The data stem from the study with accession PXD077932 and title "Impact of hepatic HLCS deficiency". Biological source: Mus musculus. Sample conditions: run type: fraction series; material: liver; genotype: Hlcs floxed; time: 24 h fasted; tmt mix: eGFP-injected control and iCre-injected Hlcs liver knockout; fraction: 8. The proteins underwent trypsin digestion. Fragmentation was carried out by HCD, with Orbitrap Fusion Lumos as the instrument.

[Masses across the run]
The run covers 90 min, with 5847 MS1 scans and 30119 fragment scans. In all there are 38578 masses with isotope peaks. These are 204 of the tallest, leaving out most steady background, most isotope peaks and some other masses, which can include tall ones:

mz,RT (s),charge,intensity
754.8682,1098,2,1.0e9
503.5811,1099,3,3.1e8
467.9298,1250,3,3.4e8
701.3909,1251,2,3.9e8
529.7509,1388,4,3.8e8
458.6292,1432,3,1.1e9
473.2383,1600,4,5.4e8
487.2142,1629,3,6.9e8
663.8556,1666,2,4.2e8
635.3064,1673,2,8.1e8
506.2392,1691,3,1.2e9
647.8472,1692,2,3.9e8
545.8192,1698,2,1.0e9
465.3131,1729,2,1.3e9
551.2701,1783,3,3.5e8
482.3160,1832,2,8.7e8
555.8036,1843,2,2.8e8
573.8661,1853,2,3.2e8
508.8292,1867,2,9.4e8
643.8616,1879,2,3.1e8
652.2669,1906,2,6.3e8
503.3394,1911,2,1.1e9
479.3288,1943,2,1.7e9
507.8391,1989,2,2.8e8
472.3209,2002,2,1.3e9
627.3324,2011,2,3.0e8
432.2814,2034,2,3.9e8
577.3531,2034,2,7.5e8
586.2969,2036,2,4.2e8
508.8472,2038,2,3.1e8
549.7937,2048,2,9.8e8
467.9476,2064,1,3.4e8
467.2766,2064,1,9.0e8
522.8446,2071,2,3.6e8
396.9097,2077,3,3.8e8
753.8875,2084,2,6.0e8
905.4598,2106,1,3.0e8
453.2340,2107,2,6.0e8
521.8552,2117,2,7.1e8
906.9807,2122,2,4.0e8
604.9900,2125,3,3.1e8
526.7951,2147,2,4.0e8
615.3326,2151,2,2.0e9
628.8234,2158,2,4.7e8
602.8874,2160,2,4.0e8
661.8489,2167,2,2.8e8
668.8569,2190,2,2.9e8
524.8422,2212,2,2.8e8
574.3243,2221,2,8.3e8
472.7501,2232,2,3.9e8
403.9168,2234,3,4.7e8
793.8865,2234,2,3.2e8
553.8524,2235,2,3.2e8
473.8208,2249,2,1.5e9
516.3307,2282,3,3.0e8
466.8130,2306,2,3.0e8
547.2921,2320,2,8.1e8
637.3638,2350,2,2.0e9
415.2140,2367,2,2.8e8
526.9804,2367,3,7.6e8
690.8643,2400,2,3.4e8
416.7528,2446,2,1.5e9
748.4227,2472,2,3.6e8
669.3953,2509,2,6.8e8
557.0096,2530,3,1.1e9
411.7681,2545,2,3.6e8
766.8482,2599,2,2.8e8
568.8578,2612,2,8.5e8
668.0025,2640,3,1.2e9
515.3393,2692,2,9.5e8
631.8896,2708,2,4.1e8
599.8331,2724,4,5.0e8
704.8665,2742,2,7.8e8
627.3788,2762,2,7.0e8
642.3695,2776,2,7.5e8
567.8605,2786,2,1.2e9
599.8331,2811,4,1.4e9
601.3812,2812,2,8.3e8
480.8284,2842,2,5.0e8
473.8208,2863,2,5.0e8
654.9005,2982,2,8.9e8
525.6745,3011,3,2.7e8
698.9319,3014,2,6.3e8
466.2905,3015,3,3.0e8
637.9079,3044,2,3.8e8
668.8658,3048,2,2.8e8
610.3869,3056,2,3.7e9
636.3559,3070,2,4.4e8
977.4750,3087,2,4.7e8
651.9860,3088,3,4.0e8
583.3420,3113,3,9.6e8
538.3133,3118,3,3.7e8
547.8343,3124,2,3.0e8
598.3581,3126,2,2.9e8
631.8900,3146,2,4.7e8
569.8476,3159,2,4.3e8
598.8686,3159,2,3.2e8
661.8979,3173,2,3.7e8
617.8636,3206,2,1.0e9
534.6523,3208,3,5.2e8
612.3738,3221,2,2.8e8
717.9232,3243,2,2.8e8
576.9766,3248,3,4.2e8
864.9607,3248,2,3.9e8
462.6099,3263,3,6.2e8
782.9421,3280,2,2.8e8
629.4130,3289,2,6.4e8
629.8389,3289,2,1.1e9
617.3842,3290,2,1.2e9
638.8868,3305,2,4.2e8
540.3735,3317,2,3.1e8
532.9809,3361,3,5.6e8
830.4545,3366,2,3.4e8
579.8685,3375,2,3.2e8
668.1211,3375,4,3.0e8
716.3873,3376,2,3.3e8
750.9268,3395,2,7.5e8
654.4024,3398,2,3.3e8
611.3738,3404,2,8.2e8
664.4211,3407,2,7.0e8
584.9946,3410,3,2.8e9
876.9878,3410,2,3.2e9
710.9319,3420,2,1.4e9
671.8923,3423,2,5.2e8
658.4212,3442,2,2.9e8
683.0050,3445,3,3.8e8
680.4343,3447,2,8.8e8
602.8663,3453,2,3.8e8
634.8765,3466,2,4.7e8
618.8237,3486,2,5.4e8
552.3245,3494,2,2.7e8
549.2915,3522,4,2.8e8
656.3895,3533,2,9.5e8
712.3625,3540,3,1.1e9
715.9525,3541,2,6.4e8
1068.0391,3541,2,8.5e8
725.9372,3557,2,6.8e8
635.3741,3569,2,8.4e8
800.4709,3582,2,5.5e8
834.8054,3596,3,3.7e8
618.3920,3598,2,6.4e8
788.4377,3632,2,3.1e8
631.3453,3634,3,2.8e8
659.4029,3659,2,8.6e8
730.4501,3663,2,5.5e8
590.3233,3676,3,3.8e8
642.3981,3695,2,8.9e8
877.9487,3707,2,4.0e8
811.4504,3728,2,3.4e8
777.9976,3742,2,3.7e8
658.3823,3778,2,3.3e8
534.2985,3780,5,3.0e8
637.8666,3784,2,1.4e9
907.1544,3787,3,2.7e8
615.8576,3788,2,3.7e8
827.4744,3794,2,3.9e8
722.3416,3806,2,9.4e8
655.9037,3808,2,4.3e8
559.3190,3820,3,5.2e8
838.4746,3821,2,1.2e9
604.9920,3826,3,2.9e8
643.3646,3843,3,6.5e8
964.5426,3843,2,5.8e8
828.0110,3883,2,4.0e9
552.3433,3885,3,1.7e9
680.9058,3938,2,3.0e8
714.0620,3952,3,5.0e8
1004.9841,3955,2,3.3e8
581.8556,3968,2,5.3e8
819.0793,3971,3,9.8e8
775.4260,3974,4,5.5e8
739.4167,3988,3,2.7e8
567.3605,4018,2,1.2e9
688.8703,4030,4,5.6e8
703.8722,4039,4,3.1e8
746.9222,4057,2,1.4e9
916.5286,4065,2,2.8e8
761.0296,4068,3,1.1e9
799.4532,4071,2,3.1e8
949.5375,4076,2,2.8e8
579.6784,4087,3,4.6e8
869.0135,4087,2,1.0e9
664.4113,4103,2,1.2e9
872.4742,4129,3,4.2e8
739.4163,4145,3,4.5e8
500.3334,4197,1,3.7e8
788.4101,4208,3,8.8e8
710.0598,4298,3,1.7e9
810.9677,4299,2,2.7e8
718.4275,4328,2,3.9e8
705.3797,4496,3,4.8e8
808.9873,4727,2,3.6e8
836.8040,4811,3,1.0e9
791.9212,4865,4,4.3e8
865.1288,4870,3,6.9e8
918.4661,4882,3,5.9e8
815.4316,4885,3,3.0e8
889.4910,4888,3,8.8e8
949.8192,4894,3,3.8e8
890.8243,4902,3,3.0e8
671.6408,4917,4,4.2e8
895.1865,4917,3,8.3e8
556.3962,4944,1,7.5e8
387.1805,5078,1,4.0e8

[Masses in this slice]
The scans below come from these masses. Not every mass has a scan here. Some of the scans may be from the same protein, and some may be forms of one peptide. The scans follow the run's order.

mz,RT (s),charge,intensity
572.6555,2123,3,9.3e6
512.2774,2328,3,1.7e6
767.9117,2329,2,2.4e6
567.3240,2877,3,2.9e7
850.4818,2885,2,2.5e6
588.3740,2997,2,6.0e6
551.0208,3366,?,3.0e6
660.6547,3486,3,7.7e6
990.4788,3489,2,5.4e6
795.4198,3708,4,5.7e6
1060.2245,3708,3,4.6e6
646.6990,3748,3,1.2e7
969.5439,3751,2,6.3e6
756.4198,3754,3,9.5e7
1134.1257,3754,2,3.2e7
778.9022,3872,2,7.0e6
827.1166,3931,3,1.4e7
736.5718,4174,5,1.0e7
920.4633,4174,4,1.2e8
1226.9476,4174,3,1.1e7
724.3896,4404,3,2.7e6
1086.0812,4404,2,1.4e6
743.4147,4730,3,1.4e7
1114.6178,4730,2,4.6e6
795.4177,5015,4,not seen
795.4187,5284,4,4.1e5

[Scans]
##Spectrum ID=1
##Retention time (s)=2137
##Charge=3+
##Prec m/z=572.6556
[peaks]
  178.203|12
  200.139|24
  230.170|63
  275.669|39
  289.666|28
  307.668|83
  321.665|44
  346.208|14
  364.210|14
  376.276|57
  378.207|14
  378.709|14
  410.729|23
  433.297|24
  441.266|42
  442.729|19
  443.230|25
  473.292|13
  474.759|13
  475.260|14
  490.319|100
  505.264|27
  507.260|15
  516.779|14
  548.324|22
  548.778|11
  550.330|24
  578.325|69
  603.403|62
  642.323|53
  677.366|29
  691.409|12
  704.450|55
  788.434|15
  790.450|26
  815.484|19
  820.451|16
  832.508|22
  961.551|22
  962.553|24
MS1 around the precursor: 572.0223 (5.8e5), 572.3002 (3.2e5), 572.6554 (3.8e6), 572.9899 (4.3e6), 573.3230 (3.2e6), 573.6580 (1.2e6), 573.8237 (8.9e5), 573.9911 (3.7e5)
Peak labels: y1 = 376.276, y2 = 490.319, y3 = 603.403, y4 = 704.450, y5 = 832.508, y6 = 961.551, b2 = 505.264, b3 = 642.323, b3^2+ = 321.665, b4^2+ = 378.207, b5^2+ = 442.729, y2-NH3 = 473.292, y5-NH3 = 815.484, b2-CH4SO = 441.266, b3-CH4SO = 578.325, b4-CH4SO = 691.409, b5-CH4SO = 820.451, whole tag = 230.170, y6 iso1 = 962.553
Assignment: [TMT6plex]-M[Oxidation]QHLEQTLNK[TMT6plex]
Match confidence: firm, 99%

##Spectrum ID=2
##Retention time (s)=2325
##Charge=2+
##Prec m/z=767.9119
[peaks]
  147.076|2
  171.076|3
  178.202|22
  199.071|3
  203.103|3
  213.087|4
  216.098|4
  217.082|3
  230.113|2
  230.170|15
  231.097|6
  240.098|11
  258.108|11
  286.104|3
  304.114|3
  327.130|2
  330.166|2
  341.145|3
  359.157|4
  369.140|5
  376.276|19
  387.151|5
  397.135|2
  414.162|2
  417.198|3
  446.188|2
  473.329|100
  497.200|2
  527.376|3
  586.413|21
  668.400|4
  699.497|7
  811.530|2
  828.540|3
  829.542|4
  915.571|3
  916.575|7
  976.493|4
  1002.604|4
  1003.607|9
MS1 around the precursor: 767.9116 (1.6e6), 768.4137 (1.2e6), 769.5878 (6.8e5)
Peak labels: y1 = 376.276, y2 = 473.329, y3 = 586.413, y4 = 699.497, y5 = 828.540, y6 = 915.571, y7 = 1002.604, b3-H2O = 258.108, b4-H2O = 387.151, a2 = 147.076, SE-H2O internal = 199.071, TE-CO internal = 203.103, TE-H2O internal = 213.087, QS internal = 216.098, SE internal = 217.082, TE internal = 231.097, SSE-H2O internal = 286.104, SSE internal = 304.114, SEI internal = 330.166, TEQ-H2O internal = 341.145, TEQ internal = 359.157, SSEI internal = 417.198, STEQ internal = 446.188, whole tag = 230.170
Assignment: SSTEQSSEILPK[TMT6plex]
Match confidence: firm, 99%

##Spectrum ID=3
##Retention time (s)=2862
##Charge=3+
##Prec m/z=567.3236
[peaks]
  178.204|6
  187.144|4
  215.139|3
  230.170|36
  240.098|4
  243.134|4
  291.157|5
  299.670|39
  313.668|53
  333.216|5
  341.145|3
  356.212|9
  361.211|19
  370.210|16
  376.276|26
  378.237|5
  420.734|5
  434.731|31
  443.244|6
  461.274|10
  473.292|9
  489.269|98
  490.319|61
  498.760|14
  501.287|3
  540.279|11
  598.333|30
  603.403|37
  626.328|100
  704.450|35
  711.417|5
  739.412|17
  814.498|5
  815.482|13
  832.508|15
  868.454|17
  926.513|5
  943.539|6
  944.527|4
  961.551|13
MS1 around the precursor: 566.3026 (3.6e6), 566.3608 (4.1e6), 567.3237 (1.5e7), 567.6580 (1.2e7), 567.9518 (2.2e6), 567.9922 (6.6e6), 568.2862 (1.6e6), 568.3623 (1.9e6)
Compared with scan 1, this peptide measures about 16.00 Da lighter. Shared peaks include that scan's y1, y2, y3, y4, y5 and y6. Moved by the same mass, divided by the ion's charge: scan 1's b2 to 489.269, b3 to 626.328, b3^2+ to 313.668, b4^2+ to 370.210, b5^2+ to 434.731.
Peak labels: y1 = 376.276, y2 = 490.319, y3 = 603.403, y4 = 704.450, y5 = 832.508, y6 = 961.551, b1 = 361.211, b2 = 489.269, b3 = 626.328, b3^2+ = 313.668, b4 = 739.412, b4^2+ = 370.210, b5 = 868.454, b5^2+ = 434.731, b6^2+ = 498.760, y2-NH3 = 473.292, y5-H2O = 814.498, y5-NH3 = 815.482, y6-H2O = 943.539, y6-NH3 = 944.527, b7-H2O^2+ = 540.279, a1 = 333.216, a2 = 461.274, a3 = 598.333, a4 = 711.417, TL-CO internal = 187.144, TL internal = 215.139, LE internal = 243.134, whole tag = 230.170
Assignment: [TMT6plex]-MQHLEQTLNK[TMT6plex]
Match confidence: firm, 99%

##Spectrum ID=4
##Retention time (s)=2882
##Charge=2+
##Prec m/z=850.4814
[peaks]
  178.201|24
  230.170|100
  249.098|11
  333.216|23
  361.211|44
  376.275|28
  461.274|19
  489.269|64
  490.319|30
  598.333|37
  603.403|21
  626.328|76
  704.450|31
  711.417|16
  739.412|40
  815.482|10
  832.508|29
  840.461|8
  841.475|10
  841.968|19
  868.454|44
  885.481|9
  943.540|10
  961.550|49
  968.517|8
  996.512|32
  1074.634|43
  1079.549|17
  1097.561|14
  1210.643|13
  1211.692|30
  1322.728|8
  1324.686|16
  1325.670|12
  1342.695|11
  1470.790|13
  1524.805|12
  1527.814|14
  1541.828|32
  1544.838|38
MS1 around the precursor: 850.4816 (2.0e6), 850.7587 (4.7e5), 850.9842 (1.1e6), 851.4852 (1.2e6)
The same neutral mass as scan 3, in a different charge state and at about the same time. Recurring here: that scan's b4, b5, y1, y2, y3, y4, y5 and y6.
Peak labels: y1 = 376.275, y2 = 490.319, y3 = 603.403, y4 = 704.450, y5 = 832.508, y6 = 961.550, y7 = 1074.634, y8 = 1211.692, b1 = 361.211, b2 = 489.269, b3 = 626.328, b4 = 739.412, b5 = 868.454, b6 = 996.512, b7 = 1097.561, b8 = 1210.643, b9 = 1324.686, y5-NH3 = 815.482, y6-H2O = 943.540, y9-NH3 = 1322.728, b7-H2O = 1079.549, a1 = 333.216, a2 = 461.274, a3 = 598.333, a4 = 711.417, a5 = 840.461, a6 = 968.517, precursor-H2O^2+ = 841.475, precursor-NH3^2+ = 841.968, whole tag = 230.170
Assignment: [TMT6plex]-MQHLEQTLNK[TMT6plex]
Match confidence: firm, 99%

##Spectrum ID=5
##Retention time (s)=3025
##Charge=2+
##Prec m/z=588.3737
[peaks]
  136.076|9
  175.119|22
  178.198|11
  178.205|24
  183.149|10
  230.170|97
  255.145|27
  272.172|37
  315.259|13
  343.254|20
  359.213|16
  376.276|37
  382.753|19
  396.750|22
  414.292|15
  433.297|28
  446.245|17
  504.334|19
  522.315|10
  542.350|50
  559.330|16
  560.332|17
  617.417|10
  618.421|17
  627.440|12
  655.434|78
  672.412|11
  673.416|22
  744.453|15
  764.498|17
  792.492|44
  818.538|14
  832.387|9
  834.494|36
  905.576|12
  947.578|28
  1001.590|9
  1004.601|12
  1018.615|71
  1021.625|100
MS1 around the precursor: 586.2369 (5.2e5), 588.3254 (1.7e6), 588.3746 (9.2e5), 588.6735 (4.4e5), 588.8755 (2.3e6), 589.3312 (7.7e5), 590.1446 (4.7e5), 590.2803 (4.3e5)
Peak labels: y1 = 376.276, y2 = 433.297, y3 = 504.334, y4 = 617.417, b1 = 359.213, b2 = 446.245, b3 = 559.330, b4 = 672.412, whole tag = 230.170
Assignment: [TMT6plex]-ESLLAGK[TMT6plex]
Match confidence: good, 90%
Likely interfering peptide: [TMT6plex]-LAQIHIPR (2+), giving y1 = 175.119, y2 = 272.172, b2 = 414.292, y4 = 522.315, b3 = 542.350, b4 = 655.434, b5 = 792.492, y7 = 834.494, b6 = 905.576

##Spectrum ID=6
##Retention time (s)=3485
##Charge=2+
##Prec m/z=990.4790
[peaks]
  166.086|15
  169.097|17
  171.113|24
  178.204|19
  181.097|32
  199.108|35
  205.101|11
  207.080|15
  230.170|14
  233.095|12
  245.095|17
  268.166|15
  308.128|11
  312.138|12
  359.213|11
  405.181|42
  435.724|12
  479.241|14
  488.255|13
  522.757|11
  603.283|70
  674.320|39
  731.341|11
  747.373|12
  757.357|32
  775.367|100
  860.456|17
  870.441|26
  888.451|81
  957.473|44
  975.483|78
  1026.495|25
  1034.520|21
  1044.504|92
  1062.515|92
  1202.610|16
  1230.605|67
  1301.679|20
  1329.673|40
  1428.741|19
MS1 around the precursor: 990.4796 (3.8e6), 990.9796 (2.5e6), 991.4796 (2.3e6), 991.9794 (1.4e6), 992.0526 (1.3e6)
Peak labels: y2 = 207.080, y3 = 308.128, y4 = 405.181, b1 = 359.213, b2 = 488.255, b3 = 603.283, b4 = 674.320, b5 = 775.367, b6 = 888.451, b7 = 975.483, b8 = 1062.515, b10 = 1230.605, b11 = 1329.673, b12 = 1428.741, b5-H2O = 757.357, b6-H2O = 870.441, b7-H2O = 957.473, b8-H2O = 1044.504, a5 = 747.373, a6 = 860.456, a8 = 1034.520, a10 = 1202.610, a11 = 1301.679, PA internal = 169.097, AV internal = 171.113, PT-H2O internal = 181.097, PT internal = 199.108, TM-CO internal = 205.101, TM internal = 233.095, M[Oxidation]P internal = 245.095, PAV internal = 268.166, whole tag = 230.170
Assignment: [TMT6plex]-EEDATLSSPAVVM[Oxidation]PTMG
Match confidence: firm, 99%

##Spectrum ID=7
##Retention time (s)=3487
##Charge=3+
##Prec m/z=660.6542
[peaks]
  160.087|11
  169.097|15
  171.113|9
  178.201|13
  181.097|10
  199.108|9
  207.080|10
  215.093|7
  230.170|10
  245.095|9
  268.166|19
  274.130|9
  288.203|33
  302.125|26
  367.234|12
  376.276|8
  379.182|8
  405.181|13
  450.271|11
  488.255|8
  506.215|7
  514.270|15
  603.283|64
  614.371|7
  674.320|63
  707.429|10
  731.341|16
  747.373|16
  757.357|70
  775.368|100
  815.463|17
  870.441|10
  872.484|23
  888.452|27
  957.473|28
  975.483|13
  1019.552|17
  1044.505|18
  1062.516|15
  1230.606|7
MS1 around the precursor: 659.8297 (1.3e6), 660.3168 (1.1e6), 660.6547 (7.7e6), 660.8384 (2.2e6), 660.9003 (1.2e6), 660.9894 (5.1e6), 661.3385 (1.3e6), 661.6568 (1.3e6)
Same neutral mass as scan 6, in a different charge state and at about the same time. Shared peaks include scan 6's b4, b5, b6, b7, b8, b10, y2 and y4.
Peak labels: y2 = 207.080, y4 = 405.181, b2 = 488.255, b3 = 603.283, b4 = 674.320, b5 = 775.368, b6 = 888.452, b7 = 975.483, b8 = 1062.516, b10 = 1230.606, b5-H2O = 757.357, b6-H2O = 870.441, b7-H2O = 957.473, b8-H2O = 1044.505, a5 = 747.373, PA internal = 169.097, AV internal = 171.113, PT-H2O internal = 181.097, PT internal = 199.108, M[Oxidation]P internal = 245.095, PAV internal = 268.166, PAVV internal = 367.234, PAVVM[Oxidation] internal = 514.270, whole tag = 230.170
Assignment: [TMT6plex]-EEDATLSSPAVVM[Oxidation]PTMG
Match confidence: firm, 98%

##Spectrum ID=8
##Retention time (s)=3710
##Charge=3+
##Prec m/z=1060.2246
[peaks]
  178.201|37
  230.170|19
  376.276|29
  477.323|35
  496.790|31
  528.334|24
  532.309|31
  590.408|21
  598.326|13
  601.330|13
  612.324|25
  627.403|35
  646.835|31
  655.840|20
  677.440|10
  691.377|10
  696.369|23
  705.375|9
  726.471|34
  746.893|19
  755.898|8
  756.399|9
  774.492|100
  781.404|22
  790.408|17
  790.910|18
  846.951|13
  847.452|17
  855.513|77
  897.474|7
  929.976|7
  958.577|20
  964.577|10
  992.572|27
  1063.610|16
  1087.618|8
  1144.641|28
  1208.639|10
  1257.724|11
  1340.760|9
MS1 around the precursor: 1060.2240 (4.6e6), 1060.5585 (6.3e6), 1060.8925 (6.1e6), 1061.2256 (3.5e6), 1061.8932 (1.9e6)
Peak labels: y1 = 376.276, y2 = 477.323, y3 = 590.408, y4 = 677.440, y5 = 774.492, y9 = 1208.639, b3 = 528.334, b4 = 627.403, b5 = 726.471, b6 = 855.513, b7 = 992.572, b7^2+ = 496.790, b8 = 1063.610, b8^2+ = 532.309, b9^2+ = 612.324, b10^2+ = 655.840, b11^2+ = 705.375, b12^2+ = 755.898, y7-CH4SO = 958.577, y8-CH4SO = 1087.618, y9-CH4SO = 1144.641, y10-CH4SO = 1257.724, b10-H2O^2+ = 646.835, b11-H2O^2+ = 696.369, b12-H2O^2+ = 746.893, b13-H2O^2+ = 790.408, b14-H2O^2+ = 846.951, a7 = 964.577, whole tag = 230.170, b12^2+ iso1 = 756.399, b13-H2O^2+ iso1 = 790.910, b14-H2O^2+ iso1 = 847.452
Assignment: [TMT6plex]-GLQVVEHAC[Carbamidomethyl]SVTSLM[Oxidation]LGETM[Oxidation]PSITK[TMT6plex]
Match confidence: firm, 99%

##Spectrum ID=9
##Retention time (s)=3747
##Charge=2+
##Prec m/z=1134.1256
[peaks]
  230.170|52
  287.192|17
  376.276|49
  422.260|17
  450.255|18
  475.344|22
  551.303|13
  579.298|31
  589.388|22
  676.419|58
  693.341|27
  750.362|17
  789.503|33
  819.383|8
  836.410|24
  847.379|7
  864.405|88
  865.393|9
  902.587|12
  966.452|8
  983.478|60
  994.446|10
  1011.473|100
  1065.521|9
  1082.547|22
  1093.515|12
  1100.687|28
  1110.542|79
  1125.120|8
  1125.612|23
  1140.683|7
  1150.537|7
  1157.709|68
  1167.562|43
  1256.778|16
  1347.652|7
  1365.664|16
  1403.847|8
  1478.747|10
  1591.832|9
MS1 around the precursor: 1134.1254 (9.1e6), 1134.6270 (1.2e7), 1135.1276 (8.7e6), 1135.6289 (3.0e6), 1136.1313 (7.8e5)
Peak labels: y1 = 376.276, y2 = 475.344, y3 = 589.388, y4 = 676.419, y5 = 789.503, y6 = 902.587, y8 = 1100.687, y9 = 1157.709, y10 = 1256.778, y11 = 1403.847, b1 = 287.192, b2 = 450.255, b3 = 579.298, b4 = 693.341, b5 = 750.362, b6 = 864.405, b7 = 1011.473, b8 = 1110.542, b9 = 1167.562, b11 = 1365.664, b12 = 1478.747, b13 = 1591.832, y9-NH3 = 1140.683, b6-NH3 = 847.379, b7-NH3 = 994.446, b8-NH3 = 1093.515, b9-NH3 = 1150.537, b11-H2O = 1347.652, a2 = 422.260, a3 = 551.303, a6 = 836.410, a7 = 983.478, a8 = 1082.547, precursor-H2O^2+ = 1125.120, precursor-NH3^2+ = 1125.612, whole tag = 230.170
Assignment: [TMT6plex]-GYENGNFVGPTIISNVK[TMT6plex]
Match confidence: firm, 99%

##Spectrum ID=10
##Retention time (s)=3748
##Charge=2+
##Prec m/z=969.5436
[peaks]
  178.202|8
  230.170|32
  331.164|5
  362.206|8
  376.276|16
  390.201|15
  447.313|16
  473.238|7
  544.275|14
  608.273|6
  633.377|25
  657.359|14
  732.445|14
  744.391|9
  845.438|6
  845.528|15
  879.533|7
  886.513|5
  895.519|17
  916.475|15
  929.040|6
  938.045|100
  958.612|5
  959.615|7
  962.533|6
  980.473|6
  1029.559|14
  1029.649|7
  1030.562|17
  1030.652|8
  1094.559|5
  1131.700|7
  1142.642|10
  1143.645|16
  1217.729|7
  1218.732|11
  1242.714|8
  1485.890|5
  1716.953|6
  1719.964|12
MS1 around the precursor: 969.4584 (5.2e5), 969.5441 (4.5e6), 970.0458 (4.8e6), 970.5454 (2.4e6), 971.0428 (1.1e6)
Peak labels: y1 = 376.276, y2 = 447.313, y4 = 633.377, y5 = 732.445, y6 = 845.528, y7 = 958.612, y8 = 1029.649, y10 = 1217.729, b1 = 390.201, b3 = 608.273, b7 = 980.473, b2-CH4SO = 473.238, b3-CH4SO = 544.275, b4-CH4SO = 657.359, b5-CH4SO = 744.391, b6-CH4SO = 845.438, b7-CH4SO = 916.475, b8-CH4SO = 1029.559, b9-CH4SO = 1142.642, a1 = 362.206, whole tag = 230.170, b8-CH4SO iso1 = 1030.562, y8 iso1 = 1030.652
Assignment: [TMT6plex]-C[Carbamidomethyl]M[Oxidation]ALSTAILVGEAK[TMT6plex]
Match confidence: firm, 99%

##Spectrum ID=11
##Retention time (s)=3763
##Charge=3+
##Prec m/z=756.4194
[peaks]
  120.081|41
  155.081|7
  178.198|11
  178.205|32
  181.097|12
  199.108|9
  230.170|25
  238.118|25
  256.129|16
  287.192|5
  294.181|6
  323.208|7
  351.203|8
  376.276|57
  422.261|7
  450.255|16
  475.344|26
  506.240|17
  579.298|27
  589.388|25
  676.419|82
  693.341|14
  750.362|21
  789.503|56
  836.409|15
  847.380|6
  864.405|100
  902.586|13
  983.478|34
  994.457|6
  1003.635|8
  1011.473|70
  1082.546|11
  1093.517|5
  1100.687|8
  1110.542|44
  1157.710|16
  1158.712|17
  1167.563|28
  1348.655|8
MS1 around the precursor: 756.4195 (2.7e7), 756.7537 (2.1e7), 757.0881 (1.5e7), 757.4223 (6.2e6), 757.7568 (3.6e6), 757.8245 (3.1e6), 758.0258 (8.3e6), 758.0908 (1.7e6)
The same neutral mass as scan 9, at another charge and at about the same time. Recurring here: that scan's y1, y2, y3, y4, y5, y6, y8 and y9.
Peak labels: y1 = 376.276, y2 = 475.344, y3 = 589.388, y4 = 676.419, y5 = 789.503, y6 = 902.586, y7 = 1003.635, y8 = 1100.687, y9 = 1157.710, b1 = 287.192, b2 = 450.255, b3 = 579.298, b4 = 693.341, b5 = 750.362, b6 = 864.405, b7 = 1011.473, b8 = 1110.542, b9 = 1167.563, b6-NH3 = 847.380, b8-NH3 = 1093.517, a2 = 422.261, a6 = 836.409, a7 = 983.478, a8 = 1082.546, GP internal = 155.081, PT-H2O internal = 181.097, PT internal = 199.108, GPT-H2O internal = 238.118, GPT internal = 256.129, immonium F = 120.081, whole tag = 230.170, y9 iso1 = 1158.712
Assignment: [TMT6plex]-GYENGNFVGPTIISNVK[TMT6plex]
Match confidence: firm, 99%

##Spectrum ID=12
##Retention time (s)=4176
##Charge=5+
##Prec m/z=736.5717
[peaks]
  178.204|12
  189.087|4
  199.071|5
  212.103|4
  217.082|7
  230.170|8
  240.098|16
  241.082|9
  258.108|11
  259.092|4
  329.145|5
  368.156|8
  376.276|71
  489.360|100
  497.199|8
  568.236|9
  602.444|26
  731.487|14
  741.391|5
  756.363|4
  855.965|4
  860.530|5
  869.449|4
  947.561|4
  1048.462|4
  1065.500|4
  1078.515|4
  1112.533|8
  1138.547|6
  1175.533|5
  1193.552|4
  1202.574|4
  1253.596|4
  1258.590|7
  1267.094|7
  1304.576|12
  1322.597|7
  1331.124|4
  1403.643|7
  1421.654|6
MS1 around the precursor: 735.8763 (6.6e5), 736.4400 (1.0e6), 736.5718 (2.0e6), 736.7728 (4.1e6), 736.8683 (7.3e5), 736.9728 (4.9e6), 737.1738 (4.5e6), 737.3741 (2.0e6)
Peak labels: y1 = 376.276, y2 = 489.360, y3 = 602.444, y4 = 731.487, y5 = 860.530, y6 = 947.561, b2 = 258.108, b9 = 1078.515, b10 = 1193.552, b11 = 1322.597, b12 = 1421.654, b20^2+ = 1202.574, b21^2+ = 1267.094, b22^2+ = 1331.124, b2-H2O = 240.098, b2-NH3 = 241.082, b3-H2O = 368.156, b4-H2O = 497.199, b5-H2O = 568.236, b10-H2O = 1175.533, b11-H2O = 1304.576, b12-H2O = 1403.643, b21-NH3^2+ = 1258.590, SE-CO internal = 189.087, SE-H2O internal = 199.071, SE internal = 217.082, EE internal = 259.092, QEA internal = 329.145, whole tag = 230.170
Assignment: EQQEAIEHIDEVQNEIDRLNEQASEEILK[TMT6plex]
Match confidence: firm, 99%

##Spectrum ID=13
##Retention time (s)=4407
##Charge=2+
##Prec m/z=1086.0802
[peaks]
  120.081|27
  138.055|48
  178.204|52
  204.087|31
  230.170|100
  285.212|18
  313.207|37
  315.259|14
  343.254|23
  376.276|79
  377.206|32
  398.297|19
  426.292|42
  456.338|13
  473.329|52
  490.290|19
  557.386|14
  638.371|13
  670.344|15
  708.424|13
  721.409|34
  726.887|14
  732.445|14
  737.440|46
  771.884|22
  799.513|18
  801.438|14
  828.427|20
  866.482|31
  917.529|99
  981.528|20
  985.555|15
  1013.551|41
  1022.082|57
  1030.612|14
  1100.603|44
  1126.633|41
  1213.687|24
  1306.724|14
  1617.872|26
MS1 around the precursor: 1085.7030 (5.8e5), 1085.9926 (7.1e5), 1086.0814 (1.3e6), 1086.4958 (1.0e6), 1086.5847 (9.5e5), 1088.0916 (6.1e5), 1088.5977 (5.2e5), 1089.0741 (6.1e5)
Peak labels: y1 = 376.276, y3 = 638.371, y6 = 981.528, b1 = 377.206, b2 = 490.290, b5 = 801.438, y4-CH4SO = 721.409, y6-CH4SO = 917.529, y7-CH4SO = 1030.612, y9-CH4SO = 1306.724, y12-CH4SO = 1617.872, b2-CH4SO = 426.292, b5-CH4SO = 737.440, b6-CH4SO = 866.482, b7-CH4SO = 1013.551, b8-CH4SO = 1126.633, immonium F = 120.081, whole tag = 230.170
Assignment: [TMT6plex]-M[Oxidation]LPVDEFLPVM[Oxidation]FDK[TMT6plex]
Match confidence: good, 90%

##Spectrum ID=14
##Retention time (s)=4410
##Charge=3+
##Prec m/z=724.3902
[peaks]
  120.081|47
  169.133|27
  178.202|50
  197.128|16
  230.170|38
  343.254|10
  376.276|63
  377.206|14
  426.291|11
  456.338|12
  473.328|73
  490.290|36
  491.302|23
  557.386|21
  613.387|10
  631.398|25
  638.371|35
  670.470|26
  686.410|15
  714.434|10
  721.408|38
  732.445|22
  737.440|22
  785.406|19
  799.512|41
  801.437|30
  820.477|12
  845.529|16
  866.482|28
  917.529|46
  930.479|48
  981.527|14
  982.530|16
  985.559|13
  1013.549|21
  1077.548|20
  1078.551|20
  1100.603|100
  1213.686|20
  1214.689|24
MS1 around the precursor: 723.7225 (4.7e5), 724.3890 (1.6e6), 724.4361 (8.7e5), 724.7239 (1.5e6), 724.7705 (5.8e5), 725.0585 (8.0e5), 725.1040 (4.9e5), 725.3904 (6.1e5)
Same neutral mass as scan 13, at another charge and at about the same time. The peaks in common include that scan's b1, b2, b5, y1, y3 and y6.
Peak labels: y1 = 376.276, y2 = 491.302, y3 = 638.371, y4 = 785.406, y6 = 981.527, b1 = 377.206, b2 = 490.290, b4 = 686.410, b5 = 801.437, b6 = 930.479, b7 = 1077.548, y4-CH4SO = 721.408, y5-CH4SO = 820.477, y6-CH4SO = 917.529, b2-CH4SO = 426.291, b5-CH4SO = 737.440, b6-CH4SO = 866.482, b7-CH4SO = 1013.549, immonium F = 120.081, whole tag = 230.170, y6 iso1 = 982.530, b7 iso1 = 1078.551
Assignment: [TMT6plex]-M[Oxidation]LPVDEFLPVM[Oxidation]FDK[TMT6plex]
Match confidence: firm, 99%
Likely interfering peptide: [TMT6plex]-IITLEEGDLILTGTPK[TMT6plex] (3+), giving b2 = 456.338, y2 = 473.328, b3 = 557.386, y4 = 631.398, b4 = 670.470, y5 = 732.445, b5 = 799.512, y6 = 845.529, b8 = 1100.603, b9 = 1213.686

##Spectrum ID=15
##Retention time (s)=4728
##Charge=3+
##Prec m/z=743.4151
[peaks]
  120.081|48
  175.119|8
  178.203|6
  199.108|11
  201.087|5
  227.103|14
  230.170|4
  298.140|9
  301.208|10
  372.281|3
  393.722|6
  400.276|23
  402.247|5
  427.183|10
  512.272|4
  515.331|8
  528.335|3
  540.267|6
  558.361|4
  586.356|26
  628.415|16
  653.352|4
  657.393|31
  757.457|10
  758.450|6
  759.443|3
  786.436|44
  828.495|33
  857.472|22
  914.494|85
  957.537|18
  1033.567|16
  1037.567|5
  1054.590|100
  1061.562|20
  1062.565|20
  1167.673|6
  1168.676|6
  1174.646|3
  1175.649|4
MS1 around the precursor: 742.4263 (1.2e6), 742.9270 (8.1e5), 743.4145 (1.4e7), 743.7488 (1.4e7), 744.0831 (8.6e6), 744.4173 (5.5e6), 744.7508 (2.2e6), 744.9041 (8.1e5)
Peak labels: y1 = 175.119, y3 = 402.247, y4 = 515.331, y5 = 628.415, y6 = 757.457, y7 = 828.495, y8 = 957.537, y9 = 1054.590, y10 = 1167.673, b1 = 301.208, b2 = 400.276, b3 = 586.356, b4 = 657.393, b5 = 786.436, b6 = 857.472, b7 = 914.494, b8 = 1061.562, b9 = 1174.646, y9-NH3 = 1037.567, a2 = 372.281, a3 = 558.361, a8 = 1033.567, PE-CO internal = 199.108, AE internal = 201.087, PE internal = 227.103, PEA internal = 298.140, PEAE internal = 427.183, PEAEL internal = 540.267, PEAELL internal = 653.352, immonium F = 120.081, whole tag = 230.170, b8 iso1 = 1062.565, y10 iso1 = 1168.676, b9 iso1 = 1175.649
Assignment: [TMT6plex]-AVWAEAGFLPEAELLNLR
Match confidence: firm, 99%

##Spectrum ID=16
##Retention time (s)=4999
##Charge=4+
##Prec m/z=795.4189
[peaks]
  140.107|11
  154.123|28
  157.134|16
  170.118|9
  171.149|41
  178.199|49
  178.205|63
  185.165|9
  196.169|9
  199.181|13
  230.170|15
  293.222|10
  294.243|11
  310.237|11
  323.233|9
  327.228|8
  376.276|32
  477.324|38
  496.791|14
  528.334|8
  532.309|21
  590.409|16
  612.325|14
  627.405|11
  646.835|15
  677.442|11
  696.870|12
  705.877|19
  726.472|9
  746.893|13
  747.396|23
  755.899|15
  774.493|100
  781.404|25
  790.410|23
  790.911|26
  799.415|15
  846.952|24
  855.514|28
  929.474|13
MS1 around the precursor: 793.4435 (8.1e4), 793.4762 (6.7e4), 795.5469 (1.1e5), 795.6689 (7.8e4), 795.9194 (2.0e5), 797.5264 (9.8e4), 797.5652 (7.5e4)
The same neutral mass as scan 8, at another charge, but 21 min later. The peaks in common include that scan's b8^2+, b9^2+, b12^2+, y1, y2, y3, y4 and y5.
Peak labels: y1 = 376.276, y2 = 477.324, y3 = 590.409, y4 = 677.442, y5 = 774.493, b3 = 528.334, b4 = 627.405, b5 = 726.472, b6 = 855.514, b7^2+ = 496.791, b8^2+ = 532.309, b9^2+ = 612.325, b12^2+ = 755.899, b13^2+ = 799.415, b15^2+ = 929.474, b10-H2O^2+ = 646.835, b12-H2O^2+ = 746.893, b13-H2O^2+ = 790.410, b14-H2O^2+ = 846.952, precursor-H2O^4+ = 790.911, whole tag = 230.170, b12-H2O^2+ iso1 = 747.396
Assignment: [TMT6plex]-GLQVVEHAC[Carbamidomethyl]SVTSLM[Oxidation]LGETM[Oxidation]PSITK[TMT6plex]
Match confidence: firm, 99%

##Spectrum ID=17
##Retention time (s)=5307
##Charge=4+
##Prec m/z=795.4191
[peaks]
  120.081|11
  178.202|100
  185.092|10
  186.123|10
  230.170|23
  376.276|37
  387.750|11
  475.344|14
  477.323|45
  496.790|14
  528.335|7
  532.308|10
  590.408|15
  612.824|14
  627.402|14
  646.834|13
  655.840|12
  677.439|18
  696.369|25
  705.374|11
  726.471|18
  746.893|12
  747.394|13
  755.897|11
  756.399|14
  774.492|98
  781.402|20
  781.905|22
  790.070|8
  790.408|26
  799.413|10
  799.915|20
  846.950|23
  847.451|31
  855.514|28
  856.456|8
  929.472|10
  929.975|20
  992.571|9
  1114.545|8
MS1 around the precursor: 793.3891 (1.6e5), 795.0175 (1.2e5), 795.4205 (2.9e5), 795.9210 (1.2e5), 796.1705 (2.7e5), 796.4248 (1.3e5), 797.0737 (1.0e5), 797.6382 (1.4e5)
Same precursor as scan 16, but 5 min later. Recurring here: scan 16's b12^2+, b13^2+, b15^2+, y1, y2, y3, y4 and y5.
Peak labels: y1 = 376.276, y2 = 477.323, y3 = 590.408, y4 = 677.439, y5 = 774.492, y5^2+ = 387.750, b3 = 528.335, b4 = 627.402, b5 = 726.471, b6 = 855.514, b7 = 992.571, b7^2+ = 496.790, b8^2+ = 532.308, b10^2+ = 655.840, b11^2+ = 705.374, b12^2+ = 755.897, b13^2+ = 799.413, b15^2+ = 929.472, b10-H2O^2+ = 646.834, b11-H2O^2+ = 696.369, b12-H2O^2+ = 746.893, b13-H2O^2+ = 790.408, b14-H2O^2+ = 846.950, PS internal = 185.092, whole tag = 230.170, b12-H2O^2+ iso1 = 747.394, b12^2+ iso1 = 756.399, b14-H2O^2+ iso1 = 847.451, b15^2+ iso1 = 929.975
Assignment: [TMT6plex]-GLQVVEHAC[Carbamidomethyl]SVTSLM[Oxidation]LGETM[Oxidation]PSITK[TMT6plex]
Match confidence: firm, 99%

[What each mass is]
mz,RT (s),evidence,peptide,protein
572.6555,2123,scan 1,[TMT6plex]-M[Oxidation]QHLEQTLNK[TMT6plex],Serpina1d (or a close relative)
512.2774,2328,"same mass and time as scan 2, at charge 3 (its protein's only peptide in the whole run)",SSTEQSSEILPK[TMT6plex],Chm (rests on one peptide)
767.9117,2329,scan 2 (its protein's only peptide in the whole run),SSTEQSSEILPK[TMT6plex],Chm (rests on one peptide)
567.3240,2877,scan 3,[TMT6plex]-MQHLEQTLNK[TMT6plex],Serpina1d (or a close relative)
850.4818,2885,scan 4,[TMT6plex]-MQHLEQTLNK[TMT6plex],Serpina1d (or a close relative)
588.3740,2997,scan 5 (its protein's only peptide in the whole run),[TMT6plex]-ESLLAGK[TMT6plex],Plvap (rests on one peptide)
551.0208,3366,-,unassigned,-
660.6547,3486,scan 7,[TMT6plex]-EEDATLSSPAVVM[Oxidation]PTMG,Aldh6a1
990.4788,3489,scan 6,[TMT6plex]-EEDATLSSPAVVM[Oxidation]PTMG,Aldh6a1
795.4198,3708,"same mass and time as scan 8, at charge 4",[TMT6plex]-GLQVVEHAC[Carbamidomethyl]SVTSLM[Oxidation]LGETM[Oxidation]PSITK[TMT6plex],Aldh6a1
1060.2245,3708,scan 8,[TMT6plex]-GLQVVEHAC[Carbamidomethyl]SVTSLM[Oxidation]LGETM[Oxidation]PSITK[TMT6plex],Aldh6a1
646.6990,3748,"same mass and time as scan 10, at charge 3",[TMT6plex]-C[Carbamidomethyl]M[Oxidation]ALSTAILVGEAK[TMT6plex],Aldh6a1
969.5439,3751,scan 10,[TMT6plex]-C[Carbamidomethyl]M[Oxidation]ALSTAILVGEAK[TMT6plex],Aldh6a1
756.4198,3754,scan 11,[TMT6plex]-GYENGNFVGPTIISNVK[TMT6plex],Aldh6a1
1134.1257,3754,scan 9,[TMT6plex]-GYENGNFVGPTIISNVK[TMT6plex],Aldh6a1
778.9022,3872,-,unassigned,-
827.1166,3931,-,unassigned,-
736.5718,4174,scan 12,EQQEAIEHIDEVQNEIDRLNEQASEEILK[TMT6plex],Set
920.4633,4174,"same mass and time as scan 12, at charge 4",EQQEAIEHIDEVQNEIDRLNEQASEEILK[TMT6plex],Set
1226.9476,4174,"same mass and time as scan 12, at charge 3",EQQEAIEHIDEVQNEIDRLNEQASEEILK[TMT6plex],Set
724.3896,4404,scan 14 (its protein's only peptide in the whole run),[TMT6plex]-M[Oxidation]LPVDEFLPVM[Oxidation]FDK[TMT6plex],Colgalt1 (rests on one peptide)
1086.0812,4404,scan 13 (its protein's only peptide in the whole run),[TMT6plex]-M[Oxidation]LPVDEFLPVM[Oxidation]FDK[TMT6plex],Colgalt1 (rests on one peptide)
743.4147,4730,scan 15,[TMT6plex]-AVWAEAGFLPEAELLNLR,Tkt
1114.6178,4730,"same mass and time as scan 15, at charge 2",[TMT6plex]-AVWAEAGFLPEAELLNLR,Tkt
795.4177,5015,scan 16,[TMT6plex]-GLQVVEHAC[Carbamidomethyl]SVTSLM[Oxidation]LGETM[Oxidation]PSITK[TMT6plex],Aldh6a1
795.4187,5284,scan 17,[TMT6plex]-GLQVVEHAC[Carbamidomethyl]SVTSLM[Oxidation]LGETM[Oxidation]PSITK[TMT6plex],Aldh6a1

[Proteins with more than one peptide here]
- Scans 6, 7, 8, 9, 10, 11, 16 and 17: 4 peptides of Methylmalonate-semialdehyde/malonate-semialdehyde dehydrogenase [acylating], mitochondrial (Aldh6a1, Q9EQ20). These scans cover residues 141-165, 317-330, 392-408 and 518-534 of its 535 residues.